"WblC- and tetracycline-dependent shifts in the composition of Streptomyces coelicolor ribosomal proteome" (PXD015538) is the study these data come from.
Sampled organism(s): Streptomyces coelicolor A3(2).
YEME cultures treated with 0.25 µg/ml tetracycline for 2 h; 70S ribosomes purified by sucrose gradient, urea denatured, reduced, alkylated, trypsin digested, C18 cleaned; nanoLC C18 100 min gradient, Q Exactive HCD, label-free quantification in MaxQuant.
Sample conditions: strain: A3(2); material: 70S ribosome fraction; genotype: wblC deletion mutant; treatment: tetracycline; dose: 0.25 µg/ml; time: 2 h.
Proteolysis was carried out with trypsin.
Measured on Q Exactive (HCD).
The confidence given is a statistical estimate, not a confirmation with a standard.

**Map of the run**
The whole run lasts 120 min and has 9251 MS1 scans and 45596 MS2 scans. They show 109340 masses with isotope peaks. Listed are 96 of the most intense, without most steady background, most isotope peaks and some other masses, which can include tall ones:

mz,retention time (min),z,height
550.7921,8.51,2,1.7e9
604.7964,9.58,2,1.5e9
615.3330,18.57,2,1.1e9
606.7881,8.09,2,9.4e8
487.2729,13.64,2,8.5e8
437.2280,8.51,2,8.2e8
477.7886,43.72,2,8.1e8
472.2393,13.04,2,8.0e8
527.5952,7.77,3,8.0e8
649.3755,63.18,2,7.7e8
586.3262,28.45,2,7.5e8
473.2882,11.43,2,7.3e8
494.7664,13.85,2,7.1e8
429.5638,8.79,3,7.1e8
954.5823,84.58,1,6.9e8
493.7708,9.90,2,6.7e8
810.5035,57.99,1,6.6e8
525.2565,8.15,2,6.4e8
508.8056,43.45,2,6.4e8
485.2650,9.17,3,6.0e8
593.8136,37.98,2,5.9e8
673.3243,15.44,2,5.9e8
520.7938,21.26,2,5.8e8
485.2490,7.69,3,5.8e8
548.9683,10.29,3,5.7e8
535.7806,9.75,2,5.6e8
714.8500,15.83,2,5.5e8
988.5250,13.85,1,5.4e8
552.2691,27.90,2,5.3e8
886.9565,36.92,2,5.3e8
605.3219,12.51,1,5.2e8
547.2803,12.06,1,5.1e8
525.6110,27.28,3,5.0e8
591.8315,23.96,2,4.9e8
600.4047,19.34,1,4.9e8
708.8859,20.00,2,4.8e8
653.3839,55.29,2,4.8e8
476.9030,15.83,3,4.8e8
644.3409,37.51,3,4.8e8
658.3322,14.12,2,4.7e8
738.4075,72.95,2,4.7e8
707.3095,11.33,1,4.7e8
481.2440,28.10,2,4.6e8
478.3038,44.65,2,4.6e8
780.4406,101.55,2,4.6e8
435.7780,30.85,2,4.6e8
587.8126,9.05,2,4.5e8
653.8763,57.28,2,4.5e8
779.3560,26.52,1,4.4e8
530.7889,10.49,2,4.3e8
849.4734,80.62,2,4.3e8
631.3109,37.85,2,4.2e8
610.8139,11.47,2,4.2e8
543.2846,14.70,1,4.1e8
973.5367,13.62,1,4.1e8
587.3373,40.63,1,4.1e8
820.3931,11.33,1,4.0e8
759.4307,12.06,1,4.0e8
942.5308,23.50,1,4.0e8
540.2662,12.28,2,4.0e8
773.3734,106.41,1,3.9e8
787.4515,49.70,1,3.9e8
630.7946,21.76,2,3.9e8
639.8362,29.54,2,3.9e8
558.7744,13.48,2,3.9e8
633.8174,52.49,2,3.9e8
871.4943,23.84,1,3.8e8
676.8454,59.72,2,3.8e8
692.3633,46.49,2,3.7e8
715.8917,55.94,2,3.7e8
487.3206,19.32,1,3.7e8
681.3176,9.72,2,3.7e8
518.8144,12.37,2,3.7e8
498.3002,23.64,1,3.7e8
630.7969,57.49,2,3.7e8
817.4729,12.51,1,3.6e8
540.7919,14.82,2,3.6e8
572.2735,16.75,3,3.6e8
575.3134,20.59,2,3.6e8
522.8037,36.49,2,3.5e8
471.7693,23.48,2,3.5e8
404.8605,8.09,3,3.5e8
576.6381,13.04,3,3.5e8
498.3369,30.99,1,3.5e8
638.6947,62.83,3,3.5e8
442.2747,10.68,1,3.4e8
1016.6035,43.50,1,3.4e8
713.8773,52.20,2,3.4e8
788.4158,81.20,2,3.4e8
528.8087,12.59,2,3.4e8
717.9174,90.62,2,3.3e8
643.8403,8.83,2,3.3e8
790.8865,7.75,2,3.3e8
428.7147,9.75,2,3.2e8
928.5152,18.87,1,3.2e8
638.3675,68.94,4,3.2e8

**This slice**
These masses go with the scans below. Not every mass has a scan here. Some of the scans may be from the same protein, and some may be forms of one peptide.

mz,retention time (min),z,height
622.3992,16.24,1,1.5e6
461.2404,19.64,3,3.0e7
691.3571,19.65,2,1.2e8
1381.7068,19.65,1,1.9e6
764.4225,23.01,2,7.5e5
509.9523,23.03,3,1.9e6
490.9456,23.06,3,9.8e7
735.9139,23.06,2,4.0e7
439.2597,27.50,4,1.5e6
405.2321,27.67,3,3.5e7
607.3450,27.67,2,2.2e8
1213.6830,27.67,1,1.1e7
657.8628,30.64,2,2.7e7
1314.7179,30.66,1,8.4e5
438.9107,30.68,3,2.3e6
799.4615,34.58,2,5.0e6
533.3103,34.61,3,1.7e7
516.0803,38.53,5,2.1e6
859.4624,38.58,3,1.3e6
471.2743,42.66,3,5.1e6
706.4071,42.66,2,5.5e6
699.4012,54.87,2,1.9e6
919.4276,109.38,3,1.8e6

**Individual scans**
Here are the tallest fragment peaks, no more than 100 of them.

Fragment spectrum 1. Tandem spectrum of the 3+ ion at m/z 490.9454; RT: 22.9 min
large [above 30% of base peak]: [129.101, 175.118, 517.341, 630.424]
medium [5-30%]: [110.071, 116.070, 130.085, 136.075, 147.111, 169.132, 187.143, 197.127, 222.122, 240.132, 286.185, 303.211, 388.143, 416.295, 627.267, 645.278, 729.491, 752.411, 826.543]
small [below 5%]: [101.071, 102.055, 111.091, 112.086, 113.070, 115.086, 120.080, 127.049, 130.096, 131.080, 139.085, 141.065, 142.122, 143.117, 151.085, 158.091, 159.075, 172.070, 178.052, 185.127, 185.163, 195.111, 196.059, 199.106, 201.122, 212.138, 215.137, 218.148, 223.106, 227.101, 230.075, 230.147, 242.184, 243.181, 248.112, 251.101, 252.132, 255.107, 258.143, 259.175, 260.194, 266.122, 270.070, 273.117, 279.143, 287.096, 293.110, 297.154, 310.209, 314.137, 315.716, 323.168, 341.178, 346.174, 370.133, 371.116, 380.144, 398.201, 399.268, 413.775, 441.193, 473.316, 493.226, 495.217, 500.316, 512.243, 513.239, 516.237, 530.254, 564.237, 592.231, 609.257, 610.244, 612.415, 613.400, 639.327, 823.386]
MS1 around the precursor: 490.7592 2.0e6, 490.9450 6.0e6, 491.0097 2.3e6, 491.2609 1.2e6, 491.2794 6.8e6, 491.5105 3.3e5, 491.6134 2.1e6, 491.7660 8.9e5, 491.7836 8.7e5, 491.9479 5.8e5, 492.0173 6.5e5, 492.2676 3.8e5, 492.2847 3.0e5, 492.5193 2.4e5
Plausible peptides: {"EKTGNDPVITLKR": "firm"}
Protein: Small ribosomal subunit protein uS7 (rspG, Q9L0K4)
Fragment assignments: 175.118 y1 +R, 303.211 y2 +K, 416.295 y3 +L, 517.341 y4 +T, 259.175 y4²⁺, 630.424 y5 +I, 315.716 y5²⁺, 729.491 y6 +V, 826.543 y7 +P, 413.775 y7²⁺, 258.143 b2 +EK, 530.254 b5 +TGN, 645.278 b6 +D, 158.091 y1-NH3, 286.185 y2-NH3, 399.268 y3-NH3, 500.316 y4-NH3, 612.415 y5-H2O, 613.400 y5-NH3, 240.132 b2-H2O, 341.178 b3-H2O, 398.201 b4-H2O, 512.243 b5-H2O, 627.267 b6-H2O, 314.137 b6-H2O²⁺, 823.386 b8-H2O, 102.055 a1, 230.147 a2, 255.107 TGN-H2O internal, 273.117 TGN internal, 287.096 GND internal, 310.209 PVI internal, 388.143 TGND internal, 112.086 immonium R-NH3

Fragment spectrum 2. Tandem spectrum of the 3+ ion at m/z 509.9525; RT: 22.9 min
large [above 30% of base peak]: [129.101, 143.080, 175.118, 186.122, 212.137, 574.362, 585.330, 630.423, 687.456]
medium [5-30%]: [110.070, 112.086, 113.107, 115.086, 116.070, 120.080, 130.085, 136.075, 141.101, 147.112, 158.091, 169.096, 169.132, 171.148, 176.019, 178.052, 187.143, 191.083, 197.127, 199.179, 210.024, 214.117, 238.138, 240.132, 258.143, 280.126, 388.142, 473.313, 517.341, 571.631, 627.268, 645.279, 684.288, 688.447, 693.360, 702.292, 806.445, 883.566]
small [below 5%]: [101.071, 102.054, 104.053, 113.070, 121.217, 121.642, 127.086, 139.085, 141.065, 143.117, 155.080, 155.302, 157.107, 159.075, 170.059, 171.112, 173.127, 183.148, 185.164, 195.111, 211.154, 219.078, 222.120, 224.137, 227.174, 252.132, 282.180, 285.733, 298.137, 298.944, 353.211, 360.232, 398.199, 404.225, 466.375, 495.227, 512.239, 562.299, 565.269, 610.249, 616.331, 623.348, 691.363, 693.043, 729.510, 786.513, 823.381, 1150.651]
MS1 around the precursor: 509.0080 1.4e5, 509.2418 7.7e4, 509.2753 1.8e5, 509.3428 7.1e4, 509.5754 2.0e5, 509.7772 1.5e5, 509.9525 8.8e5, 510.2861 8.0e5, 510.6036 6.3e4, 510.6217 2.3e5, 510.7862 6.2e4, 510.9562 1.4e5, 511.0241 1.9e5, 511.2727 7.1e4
Relative to scan 1, this peptide measures about 57.02 Da heavier. Shared peaks include that scan's b2, b6 and y1. Moved by the same mass: scan 1's y2 to 360.232, y3 to 473.313, y4 to 574.362, y6 to 786.513, y7 to 883.566.
Plausible peptides: {"EKTGNDPVITLK[+57.0215]R": "good"}
Protein: Small ribosomal subunit protein uS7 (rspG, Q9L0K4)
Fragment assignments: 175.118 y1 +R, 360.232 y2 +K[+57.0215], 473.313 y3 +L, 574.362 y4 +T, 786.513 y6 +VI, 883.566 y7 +P, 585.330 y10²⁺ +GND, 258.143 b2 +EK, 645.279 b6, 157.107 y1-H2O, 158.091 y1-NH3, 240.132 b2-H2O, 398.199 b4-H2O, 512.239 b5-H2O, 627.268 b6-H2O, 823.381 b8-H2O, 102.054 a1, 388.142 TGND internal, 112.086 immonium R-NH3

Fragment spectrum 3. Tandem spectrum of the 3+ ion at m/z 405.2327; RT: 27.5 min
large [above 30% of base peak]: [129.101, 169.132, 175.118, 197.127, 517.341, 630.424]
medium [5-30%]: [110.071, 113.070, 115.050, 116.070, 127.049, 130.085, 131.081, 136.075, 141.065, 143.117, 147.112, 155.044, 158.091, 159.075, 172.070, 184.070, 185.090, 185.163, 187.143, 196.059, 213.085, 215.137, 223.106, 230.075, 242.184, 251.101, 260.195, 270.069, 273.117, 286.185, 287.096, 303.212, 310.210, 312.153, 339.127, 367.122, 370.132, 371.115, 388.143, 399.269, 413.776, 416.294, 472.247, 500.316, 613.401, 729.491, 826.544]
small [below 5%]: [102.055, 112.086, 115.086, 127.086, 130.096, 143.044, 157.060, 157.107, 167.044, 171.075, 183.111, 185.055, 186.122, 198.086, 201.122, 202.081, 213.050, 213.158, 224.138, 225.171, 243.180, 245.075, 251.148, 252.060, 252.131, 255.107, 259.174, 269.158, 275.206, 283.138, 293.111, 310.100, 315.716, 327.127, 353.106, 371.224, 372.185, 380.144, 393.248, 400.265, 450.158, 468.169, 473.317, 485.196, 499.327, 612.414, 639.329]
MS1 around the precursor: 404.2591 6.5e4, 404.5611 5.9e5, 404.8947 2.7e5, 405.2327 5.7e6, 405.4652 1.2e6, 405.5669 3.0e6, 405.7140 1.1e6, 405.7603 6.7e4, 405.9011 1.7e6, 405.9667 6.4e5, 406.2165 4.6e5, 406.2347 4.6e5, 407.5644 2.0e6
Compared with scan 1, this peptide measures about 257.14 Da lighter. Recurring here: scan 1's y3, y4, y4²⁺, y5, y5²⁺, y6, y7 and y7²⁺. Moved by the same mass: that scan's b5 to 273.117 (b3 here), b6 to 388.143 (b4 here).
Plausible peptides: {"TGNDPVITLKR": "firm"}
Protein: Small ribosomal subunit protein uS7 (rspG, Q9L0K4)
Fragment assignments: 175.118 y1 +R, 303.212 y2 +K, 416.294 y3 +L, 517.341 y4 +T, 259.174 y4²⁺, 630.424 y5 +I, 315.716 y5²⁺, 729.491 y6 +V, 826.544 y7 +P, 413.776 y7²⁺, 159.075 b2 +TG, 273.117 b3 +N, 388.143 b4 +D, 485.196 b5 +P, 157.107 y1-H2O, 158.091 y1-NH3, 286.185 y2-NH3, 399.269 y3-NH3, 499.327 y4-H2O, 500.316 y4-NH3, 612.414 y5-H2O, 613.401 y5-NH3, 141.065 b2-H2O, 255.107 b3-H2O, 370.132 b4-H2O, 371.115 b4-NH3, 468.169 b5-NH3, 131.081 a2, 169.132 PV-CO internal, 172.070 GN internal, 185.090 DP-CO internal, 185.163 VI-CO internal, 187.143 IT-CO internal, 197.127 PV internal, 202.081 ND-CO internal, 213.085 DP internal, 213.158 VI internal, 215.137 IT internal, 230.075 ND internal, 242.184 LK internal, 287.096 GND internal, 310.210 PVI internal, 312.153 DPV internal, 327.127 NDP internal, 112.086 immonium R-NH3

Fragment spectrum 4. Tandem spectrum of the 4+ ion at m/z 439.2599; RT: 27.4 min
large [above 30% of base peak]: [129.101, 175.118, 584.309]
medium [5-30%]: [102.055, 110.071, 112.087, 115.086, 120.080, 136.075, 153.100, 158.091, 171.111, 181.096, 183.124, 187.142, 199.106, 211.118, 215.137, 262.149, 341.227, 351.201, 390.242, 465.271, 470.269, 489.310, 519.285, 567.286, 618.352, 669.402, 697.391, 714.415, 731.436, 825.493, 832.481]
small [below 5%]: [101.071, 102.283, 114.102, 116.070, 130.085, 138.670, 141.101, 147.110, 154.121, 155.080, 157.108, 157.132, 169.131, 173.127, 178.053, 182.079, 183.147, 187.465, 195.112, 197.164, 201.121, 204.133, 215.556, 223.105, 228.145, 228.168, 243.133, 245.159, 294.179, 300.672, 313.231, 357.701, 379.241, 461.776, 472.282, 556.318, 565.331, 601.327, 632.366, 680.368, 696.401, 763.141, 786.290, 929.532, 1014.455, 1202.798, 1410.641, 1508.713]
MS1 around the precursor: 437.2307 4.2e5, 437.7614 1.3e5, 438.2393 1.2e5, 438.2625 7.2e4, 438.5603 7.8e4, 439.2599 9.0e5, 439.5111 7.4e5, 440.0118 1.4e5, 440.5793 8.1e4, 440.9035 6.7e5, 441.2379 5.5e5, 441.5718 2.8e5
Plausible peptides: {"RALENIKPTLEVKSR": "firm"}
Protein: Small ribosomal subunit protein uS7 (rspG, Q9L0K4)
Fragment assignments: 175.118 y1 +R, 262.149 y2 +S, 390.242 y3 +K, 489.310 y4 +V, 245.159 y4²⁺, 618.352 y5 +E, 731.436 y6 +L, 832.481 y7 +T, 929.532 y8 +P, 465.271 y8²⁺, 228.145 b2 +RA, 341.227 b3 +L, 470.269 b4 +E, 584.309 b5 +N, 697.391 b6 +I, 825.493 b7 +K, 461.776 b8²⁺ +P, 157.108 y1-H2O, 158.091 y1-NH3, 472.282 y4-NH3, 601.327 y5-NH3, 300.672 y5-H2O²⁺, 714.415 y6-NH3, 211.118 b2-NH3, 567.286 b5-NH3, 680.368 b6-NH3, 313.231 a3, 556.318 a5, 669.402 a6, 171.111 PT-CO internal, 181.096 PT-H2O internal, 187.142 TL-CO internal, 199.106 PT internal, 215.137 TL internal, 228.168 VK internal, 243.133 LE internal, 102.055 immonium E, 112.087 immonium R-NH3

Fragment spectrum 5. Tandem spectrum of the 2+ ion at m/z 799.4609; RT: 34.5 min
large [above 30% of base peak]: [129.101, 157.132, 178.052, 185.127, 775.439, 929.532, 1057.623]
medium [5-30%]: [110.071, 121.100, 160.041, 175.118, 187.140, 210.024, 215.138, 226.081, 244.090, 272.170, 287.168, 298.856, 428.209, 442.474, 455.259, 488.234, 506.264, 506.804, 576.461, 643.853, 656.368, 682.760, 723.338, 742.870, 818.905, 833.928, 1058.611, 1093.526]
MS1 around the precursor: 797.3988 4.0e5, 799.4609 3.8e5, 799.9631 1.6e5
Relative to scan 4, the neutral mass is about 156.10 Da lighter. The peaks in common include that scan's y1 and y8. Shifted by that mass: that scan's b3 to 185.127 (b2 here), b5 to 428.209 (b4 here).
Plausible peptides: {"ALENIKPTLEVKSR": "good"}
Protein: Small ribosomal subunit protein uS7 (rspG, Q9L0K4)
Fragment assignments: 175.118 y1 +R, 929.532 y8, 1057.623 y9 +K, 185.127 b2 +AL, 428.209 b4 +EN, 157.132 a2, 187.140 TL-CO internal, 215.138 TL internal, 226.081 EN-H2O internal, 244.090 EN internal

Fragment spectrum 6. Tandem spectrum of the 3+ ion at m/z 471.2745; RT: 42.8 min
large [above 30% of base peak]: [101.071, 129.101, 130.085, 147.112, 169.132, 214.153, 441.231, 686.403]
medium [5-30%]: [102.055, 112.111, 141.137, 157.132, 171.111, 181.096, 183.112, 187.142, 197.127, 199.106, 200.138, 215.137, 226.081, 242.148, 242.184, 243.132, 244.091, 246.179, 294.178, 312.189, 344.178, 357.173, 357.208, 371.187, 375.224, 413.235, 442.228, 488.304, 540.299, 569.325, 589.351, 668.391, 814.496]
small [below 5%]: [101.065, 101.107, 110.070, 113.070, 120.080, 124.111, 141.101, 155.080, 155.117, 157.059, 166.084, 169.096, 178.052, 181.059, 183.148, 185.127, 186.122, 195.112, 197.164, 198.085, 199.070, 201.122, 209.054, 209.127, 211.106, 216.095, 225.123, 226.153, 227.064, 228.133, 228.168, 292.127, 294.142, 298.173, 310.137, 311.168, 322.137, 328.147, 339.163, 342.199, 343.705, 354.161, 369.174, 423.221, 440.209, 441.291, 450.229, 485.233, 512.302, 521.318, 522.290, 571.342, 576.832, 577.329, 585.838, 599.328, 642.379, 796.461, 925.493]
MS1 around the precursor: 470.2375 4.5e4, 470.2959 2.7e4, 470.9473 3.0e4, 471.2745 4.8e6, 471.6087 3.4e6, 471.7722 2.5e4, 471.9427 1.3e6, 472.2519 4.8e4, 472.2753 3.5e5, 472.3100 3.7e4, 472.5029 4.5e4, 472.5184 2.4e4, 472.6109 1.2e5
Plausible peptides: {"[+57.0215]-ALENIKPTLEVK": "good"}
Protein: Small ribosomal subunit protein uS7 (rspG, Q9L0K4)
Fragment assignments: 147.112 y1 +K, 246.179 y2 +V, 375.224 y3 +E, 488.304 y4 +L, 589.351 y5 +T, 686.403 y6 +P, 343.705 y6²⁺, 814.496 y7 +K, 521.318 y9²⁺ +NI, 585.838 y10²⁺ +E, 642.379 y11²⁺ +L, 242.148 b2 +[+57.0215]-AL, 371.187 b3 +E, 485.233 b4 +N, 129.101 y1-H2O, 130.085 y1-NH3, 228.168 y2-H2O, 357.208 y3-H2O, 571.342 y5-H2O, 668.391 y6-H2O, 576.832 y10-H2O²⁺, 101.071 a1, 214.153 a2, 294.178 PTL-H2O internal, 312.189 PTL internal, 339.163 LEN-H2O internal, 342.199 LEV internal, 344.178 TLE internal, 357.173 LEN internal, 441.231 PTLE internal, 540.299 PTLEV internal, 101.107 immonium K, 102.055 immonium E, 577.329 y10-H2O²⁺ isotope

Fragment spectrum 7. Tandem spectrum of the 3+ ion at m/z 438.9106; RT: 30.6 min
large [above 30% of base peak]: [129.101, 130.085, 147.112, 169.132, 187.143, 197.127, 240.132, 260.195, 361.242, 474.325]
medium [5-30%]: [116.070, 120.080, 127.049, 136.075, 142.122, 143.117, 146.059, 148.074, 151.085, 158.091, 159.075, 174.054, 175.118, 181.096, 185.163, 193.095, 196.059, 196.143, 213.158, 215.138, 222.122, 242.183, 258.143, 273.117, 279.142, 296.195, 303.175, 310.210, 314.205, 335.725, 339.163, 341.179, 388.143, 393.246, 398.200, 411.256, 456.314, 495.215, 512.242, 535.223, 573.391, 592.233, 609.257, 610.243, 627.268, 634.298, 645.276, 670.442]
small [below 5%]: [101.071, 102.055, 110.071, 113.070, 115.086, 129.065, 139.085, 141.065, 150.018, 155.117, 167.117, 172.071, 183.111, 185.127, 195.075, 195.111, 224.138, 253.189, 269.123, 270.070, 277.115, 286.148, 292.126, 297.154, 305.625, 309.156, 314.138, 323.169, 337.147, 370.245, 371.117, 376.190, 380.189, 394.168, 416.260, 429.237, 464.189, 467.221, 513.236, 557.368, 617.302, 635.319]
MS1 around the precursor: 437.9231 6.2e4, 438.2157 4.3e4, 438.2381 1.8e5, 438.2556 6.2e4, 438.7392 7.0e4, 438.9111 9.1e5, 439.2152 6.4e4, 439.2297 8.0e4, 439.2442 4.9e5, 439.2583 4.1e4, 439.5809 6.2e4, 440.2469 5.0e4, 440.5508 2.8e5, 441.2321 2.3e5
Against scan 1, this peptide measures about 156.10 Da lighter. Shared peaks include scan 1's b2 and b6. Moved by the same mass: scan 1's y2 to 147.112 (y1 here), y3 to 260.195 (y2 here), y4 to 361.242 (y3 here), y5 to 474.325 (y4 here), y6 to 573.391 (y5 here).
Plausible peptides: {"EKTGNDPVITLK": "firm"}
Protein: Small ribosomal subunit protein uS7 (rspG, Q9L0K4)
Fragment assignments: 147.112 y1 +K, 260.195 y2 +L, 361.242 y3 +T, 474.325 y4 +I, 573.391 y5 +V, 670.442 y6 +P, 335.725 y6²⁺, 258.143 b2 +EK, 645.276 b6, 129.101 y1-H2O, 130.085 y1-NH3, 242.183 y2-H2O, 456.314 y4-H2O, 240.132 b2-H2O, 341.179 b3-H2O, 398.200 b4-H2O, 512.242 b5-H2O, 627.268 b6-H2O, 314.138 b6-H2O²⁺, 102.055 a1, 273.117 TGN internal, 296.195 VIT-H2O internal, 310.210 PVI internal, 314.205 VIT internal, 388.143 TGND internal, 411.256 PVIT internal

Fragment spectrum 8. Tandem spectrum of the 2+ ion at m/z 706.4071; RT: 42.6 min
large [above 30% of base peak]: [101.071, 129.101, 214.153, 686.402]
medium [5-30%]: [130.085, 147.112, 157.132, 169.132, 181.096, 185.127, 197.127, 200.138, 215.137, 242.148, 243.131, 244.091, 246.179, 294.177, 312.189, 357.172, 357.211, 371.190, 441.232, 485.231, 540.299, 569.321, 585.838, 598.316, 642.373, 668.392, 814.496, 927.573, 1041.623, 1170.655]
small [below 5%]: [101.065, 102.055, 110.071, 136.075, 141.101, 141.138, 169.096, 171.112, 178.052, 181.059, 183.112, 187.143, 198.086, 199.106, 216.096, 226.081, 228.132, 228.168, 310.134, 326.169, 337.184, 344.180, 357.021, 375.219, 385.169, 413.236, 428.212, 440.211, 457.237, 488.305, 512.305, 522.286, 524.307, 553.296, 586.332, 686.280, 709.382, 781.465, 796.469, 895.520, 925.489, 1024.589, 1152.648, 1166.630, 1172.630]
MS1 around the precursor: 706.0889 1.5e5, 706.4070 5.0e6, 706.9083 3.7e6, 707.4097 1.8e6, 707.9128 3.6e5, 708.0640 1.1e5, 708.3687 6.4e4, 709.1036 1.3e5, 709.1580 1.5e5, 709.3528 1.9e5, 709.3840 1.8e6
The same neutral mass as scan 6, at another charge and at about the same time. Shared peaks include scan 6's y1, y2, y3, y4, y6, y7, y10²⁺ and y11²⁺.
Plausible peptides: {"[+57.0215]-ALENIKPTLEVK": "good"}
Protein: Small ribosomal subunit protein uS7 (rspG, Q9L0K4)
Fragment assignments: 147.112 y1 +K, 246.179 y2 +V, 375.219 y3 +E, 488.305 y4 +L, 686.402 y6 +PT, 814.496 y7 +K, 927.573 y8 +I, 1041.623 y9 +N, 1170.655 y10 +E, 585.838 y10²⁺, 642.373 y11²⁺ +L, 242.148 b2 +[+57.0215]-AL, 371.190 b3 +E, 485.231 b4 +N, 598.316 b5 +I, 1166.630 b10, 129.101 y1-H2O, 130.085 y1-NH3, 228.168 y2-H2O, 357.211 y3-H2O, 668.392 y6-H2O, 1024.589 y9-NH3, 512.305 y9-H2O²⁺, 1152.648 y10-H2O, 709.382 b6-NH3, 101.071 a1, 214.153 a2, 457.237 a4, 171.112 PT-CO internal, 181.096 PT-H2O internal, 187.143 TL-CO internal, 197.127 TL-H2O internal, 199.106 PT internal, 200.138 NI-CO internal, 215.137 TL internal, 216.096 EN-CO internal, 226.081 EN-H2O internal, 228.132 NI internal, 243.131 LE internal, 244.091 EN internal, 294.177 PTL-H2O internal, 312.189 PTL internal, 326.169 TLE-H2O internal, 344.180 TLE internal, 357.172 LEN internal, 441.232 PTLE internal, 540.299 PTLEV internal, 102.055 immonium E

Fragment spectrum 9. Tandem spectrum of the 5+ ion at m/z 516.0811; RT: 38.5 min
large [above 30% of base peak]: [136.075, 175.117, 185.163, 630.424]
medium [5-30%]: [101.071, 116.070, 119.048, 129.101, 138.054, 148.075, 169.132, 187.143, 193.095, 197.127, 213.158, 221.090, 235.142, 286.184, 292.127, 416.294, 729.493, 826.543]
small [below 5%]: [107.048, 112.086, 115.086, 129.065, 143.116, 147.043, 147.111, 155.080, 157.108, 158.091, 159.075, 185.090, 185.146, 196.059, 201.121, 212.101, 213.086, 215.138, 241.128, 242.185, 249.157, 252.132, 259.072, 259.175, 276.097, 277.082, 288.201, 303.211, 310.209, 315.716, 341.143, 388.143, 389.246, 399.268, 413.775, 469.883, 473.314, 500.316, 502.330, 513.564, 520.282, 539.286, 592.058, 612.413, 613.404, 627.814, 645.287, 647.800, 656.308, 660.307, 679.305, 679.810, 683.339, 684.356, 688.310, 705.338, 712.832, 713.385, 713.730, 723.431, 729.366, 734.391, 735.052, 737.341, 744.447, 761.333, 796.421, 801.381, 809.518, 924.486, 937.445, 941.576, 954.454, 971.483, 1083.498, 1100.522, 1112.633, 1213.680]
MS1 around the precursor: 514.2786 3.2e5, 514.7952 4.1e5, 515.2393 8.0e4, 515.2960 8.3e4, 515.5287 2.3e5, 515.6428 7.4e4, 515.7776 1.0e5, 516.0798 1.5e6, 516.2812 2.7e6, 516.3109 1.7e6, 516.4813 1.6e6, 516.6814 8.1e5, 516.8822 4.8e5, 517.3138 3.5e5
Compared with scan 1, this peptide measures about 1105.55 Da heavier. Recurring here: that scan's y2, y3, y4²⁺, y5, y5²⁺, y6, y7 and y7²⁺.
Plausible peptides: {"IVYGAM[+15.9949]EGLREKTGNDPVITLKR": "firm"}
Protein: Small ribosomal subunit protein uS7 (rspG, Q9L0K4)
Fragment assignments: 175.117 y1 +R, 303.211 y2 +K, 416.294 y3 +L, 259.175 y4²⁺ +T, 630.424 y5 +I, 315.716 y5²⁺, 729.493 y6 +V, 826.543 y7 +P, 413.775 y7²⁺, 941.576 y8 +D, 1112.633 y10 +GN, 1213.680 y11 +T, 734.391 y20³⁺, 213.158 b2 +IV, 157.108 y1-H2O, 158.091 y1-NH3, 286.184 y2-NH3, 399.268 y3-NH3, 500.316 y4-NH3, 612.413 y5-H2O, 613.404 y5-NH3, 809.518 y7-NH3, 185.163 a2, 101.071 GA-CO internal, 129.065 GA internal, 159.075 TG internal, 169.132 PV-CO internal, 185.090 DP-CO internal, 187.143 IT-CO internal, 193.095 YG-CO internal, 197.127 PV internal, 213.086 DP internal, 215.138 IT internal, 221.090 YG internal, 242.185 LK internal, 259.072 M[+15.9949]E-H2O internal, 276.097 GAM[+15.9949] internal, 277.082 M[+15.9949]E internal, 292.127 YGA internal, 310.209 PVI internal, 388.143 TGND internal, 112.086 immonium R-NH3, 136.075 immonium Y

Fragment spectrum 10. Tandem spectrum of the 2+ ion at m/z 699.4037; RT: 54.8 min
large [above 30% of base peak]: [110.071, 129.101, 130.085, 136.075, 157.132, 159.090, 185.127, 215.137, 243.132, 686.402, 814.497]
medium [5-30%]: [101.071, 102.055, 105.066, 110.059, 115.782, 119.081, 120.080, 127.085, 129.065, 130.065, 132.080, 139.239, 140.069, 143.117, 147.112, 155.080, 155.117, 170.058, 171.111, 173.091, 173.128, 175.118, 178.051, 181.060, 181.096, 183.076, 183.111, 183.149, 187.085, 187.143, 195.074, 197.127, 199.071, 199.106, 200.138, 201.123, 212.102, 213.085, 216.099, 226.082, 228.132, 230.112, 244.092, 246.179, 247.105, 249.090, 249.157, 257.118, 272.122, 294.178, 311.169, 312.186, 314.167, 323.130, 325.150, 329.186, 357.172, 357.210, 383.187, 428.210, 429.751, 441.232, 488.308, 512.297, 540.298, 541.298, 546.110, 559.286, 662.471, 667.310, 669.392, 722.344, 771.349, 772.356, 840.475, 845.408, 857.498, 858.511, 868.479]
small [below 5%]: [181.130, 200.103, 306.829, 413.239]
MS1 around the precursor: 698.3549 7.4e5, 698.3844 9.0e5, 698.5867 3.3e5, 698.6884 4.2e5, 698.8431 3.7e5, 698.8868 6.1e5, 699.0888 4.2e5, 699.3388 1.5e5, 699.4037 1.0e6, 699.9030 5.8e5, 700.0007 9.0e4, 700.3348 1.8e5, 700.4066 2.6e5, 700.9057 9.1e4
Plausible peptides: not identified

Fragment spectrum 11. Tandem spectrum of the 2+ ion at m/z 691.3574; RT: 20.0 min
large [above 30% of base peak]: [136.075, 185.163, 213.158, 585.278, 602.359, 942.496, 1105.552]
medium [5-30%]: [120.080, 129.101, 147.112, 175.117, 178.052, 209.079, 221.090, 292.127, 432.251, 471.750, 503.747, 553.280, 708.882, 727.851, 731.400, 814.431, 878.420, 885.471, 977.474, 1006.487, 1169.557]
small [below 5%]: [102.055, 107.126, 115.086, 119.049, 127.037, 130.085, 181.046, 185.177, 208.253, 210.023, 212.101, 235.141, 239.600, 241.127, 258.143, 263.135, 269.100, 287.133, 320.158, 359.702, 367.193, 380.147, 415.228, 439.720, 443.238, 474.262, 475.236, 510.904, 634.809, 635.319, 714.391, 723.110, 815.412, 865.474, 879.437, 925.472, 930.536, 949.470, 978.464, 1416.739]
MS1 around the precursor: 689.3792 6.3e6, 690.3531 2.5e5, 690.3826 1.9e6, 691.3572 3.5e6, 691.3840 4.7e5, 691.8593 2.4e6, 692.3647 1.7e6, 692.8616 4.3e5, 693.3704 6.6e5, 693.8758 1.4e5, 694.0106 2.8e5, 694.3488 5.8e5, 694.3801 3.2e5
Plausible peptides: {"IVYGAM[+15.9949]EGLREK": "firm"}
Protein: Small ribosomal subunit protein uS7 (rspG, Q9L0K4)
Fragment assignments: 147.112 y1 +K, 432.251 y3 +RE, 602.359 y5 +GL, 731.400 y6 +E, 878.420 y7 +M[+15.9949], 439.720 y7²⁺, 949.470 y8 +A, 475.236 y8²⁺, 1006.487 y9 +G, 503.747 y9²⁺, 1169.557 y10 +Y, 585.278 y10²⁺, 634.809 y11²⁺ +V, 213.158 b2 +IV, 129.101 y1-H2O, 130.085 y1-NH3, 258.143 y2-H2O, 814.431 y7-CH4SO, 885.471 y8-CH4SO, 443.238 y8-CH4SO²⁺, 942.496 y9-CH4SO, 471.750 y9-CH4SO²⁺, 1105.552 y10-CH4SO, 553.280 y10-CH4SO²⁺, 415.228 b4-H2O, 185.163 a2, 221.090 YG internal, 235.141 VY-CO internal, 263.135 VY internal, 292.127 YGA internal, 320.158 VYG internal, 102.055 immonium E, 136.075 immonium Y

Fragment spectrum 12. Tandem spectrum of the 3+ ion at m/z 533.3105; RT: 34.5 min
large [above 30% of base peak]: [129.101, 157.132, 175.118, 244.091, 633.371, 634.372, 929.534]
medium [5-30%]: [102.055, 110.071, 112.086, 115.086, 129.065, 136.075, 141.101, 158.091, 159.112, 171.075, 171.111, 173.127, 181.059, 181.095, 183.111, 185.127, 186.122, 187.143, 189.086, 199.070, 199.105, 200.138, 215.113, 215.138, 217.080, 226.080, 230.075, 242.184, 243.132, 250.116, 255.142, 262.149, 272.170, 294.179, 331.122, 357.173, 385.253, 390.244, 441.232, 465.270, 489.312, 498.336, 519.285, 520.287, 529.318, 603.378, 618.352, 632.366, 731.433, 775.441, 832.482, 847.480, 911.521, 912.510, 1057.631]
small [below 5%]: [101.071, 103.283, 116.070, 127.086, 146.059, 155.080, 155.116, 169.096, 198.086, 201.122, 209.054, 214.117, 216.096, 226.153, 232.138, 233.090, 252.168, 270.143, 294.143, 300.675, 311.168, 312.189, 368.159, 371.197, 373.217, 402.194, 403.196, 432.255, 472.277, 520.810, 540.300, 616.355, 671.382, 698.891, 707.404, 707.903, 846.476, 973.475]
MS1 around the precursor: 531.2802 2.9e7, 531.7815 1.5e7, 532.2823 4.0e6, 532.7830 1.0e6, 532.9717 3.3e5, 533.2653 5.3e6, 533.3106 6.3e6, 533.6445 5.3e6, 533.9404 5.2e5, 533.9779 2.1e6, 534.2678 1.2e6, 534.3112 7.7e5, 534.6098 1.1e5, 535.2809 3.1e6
The same neutral mass as scan 5, at another charge and at about the same time. Shared peaks include scan 5's b2, y1, y8 and y9.
Plausible peptides: {"ALENIKPTLEVKSR": "firm"}
Protein: Small ribosomal subunit protein uS7 (rspG, Q9L0K4)
Fragment assignments: 175.118 y1 +R, 262.149 y2 +S, 390.244 y3 +K, 489.312 y4 +V, 618.352 y5 +E, 731.433 y6 +L, 832.482 y7 +T, 929.534 y8 +P, 465.270 y8²⁺, 1057.631 y9 +K, 529.318 y9²⁺, 707.404 y12²⁺ +ENI, 185.127 b2 +AL, 158.091 y1-NH3, 373.217 y3-NH3, 300.675 y5-H2O²⁺, 911.521 y8-H2O, 912.510 y8-NH3, 520.810 y9-NH3²⁺, 634.372 y11-NH3²⁺, 698.891 y12-NH3²⁺, 157.132 a2, 294.179 PTL-H2O internal, 312.189 PTL internal, 357.173 LEN internal, 441.232 PTLE internal, 540.300 PTLEV internal, 102.055 immonium E, 112.086 immonium R-NH3, 707.903 y12²⁺ isotope

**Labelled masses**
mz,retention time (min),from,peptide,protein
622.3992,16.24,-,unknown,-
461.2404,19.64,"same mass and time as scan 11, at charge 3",IVYGAM[+15.9949]EGLREK,rspG
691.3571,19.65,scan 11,IVYGAM[+15.9949]EGLREK,rspG
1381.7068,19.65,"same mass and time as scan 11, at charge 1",IVYGAM[+15.9949]EGLREK,rspG
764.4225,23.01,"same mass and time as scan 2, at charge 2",EKTGNDPVITLK[+57.0215]R,rspG
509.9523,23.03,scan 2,EKTGNDPVITLK[+57.0215]R,rspG
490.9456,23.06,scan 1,EKTGNDPVITLKR,rspG
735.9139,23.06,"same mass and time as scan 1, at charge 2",EKTGNDPVITLKR,rspG
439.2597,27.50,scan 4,RALENIKPTLEVKSR,rspG
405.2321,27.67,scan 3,TGNDPVITLKR,rspG
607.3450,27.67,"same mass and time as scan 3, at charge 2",TGNDPVITLKR,rspG
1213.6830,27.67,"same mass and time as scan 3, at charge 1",TGNDPVITLKR,rspG
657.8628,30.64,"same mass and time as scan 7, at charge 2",EKTGNDPVITLK,rspG
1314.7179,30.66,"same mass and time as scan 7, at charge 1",EKTGNDPVITLK,rspG
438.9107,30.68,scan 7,EKTGNDPVITLK,rspG
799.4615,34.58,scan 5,ALENIKPTLEVKSR,rspG
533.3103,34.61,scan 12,ALENIKPTLEVKSR,rspG
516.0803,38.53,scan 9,IVYGAM[+15.9949]EGLREKTGNDPVITLKR,rspG
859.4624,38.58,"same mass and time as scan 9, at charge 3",IVYGAM[+15.9949]EGLREKTGNDPVITLKR,rspG
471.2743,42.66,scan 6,[+57.0215]-ALENIKPTLEVK,rspG
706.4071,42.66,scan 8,[+57.0215]-ALENIKPTLEVK,rspG
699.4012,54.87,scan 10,unknown,-
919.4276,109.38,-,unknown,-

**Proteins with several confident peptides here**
- Scans 1, 2, 3, 4, 5, 6, 7, 8, 9, 11 and 12: 8 peptides of Small ribosomal subunit protein uS7 (rspG, Q9L0K4). These scans cover residues 42-78 of its 156 residues.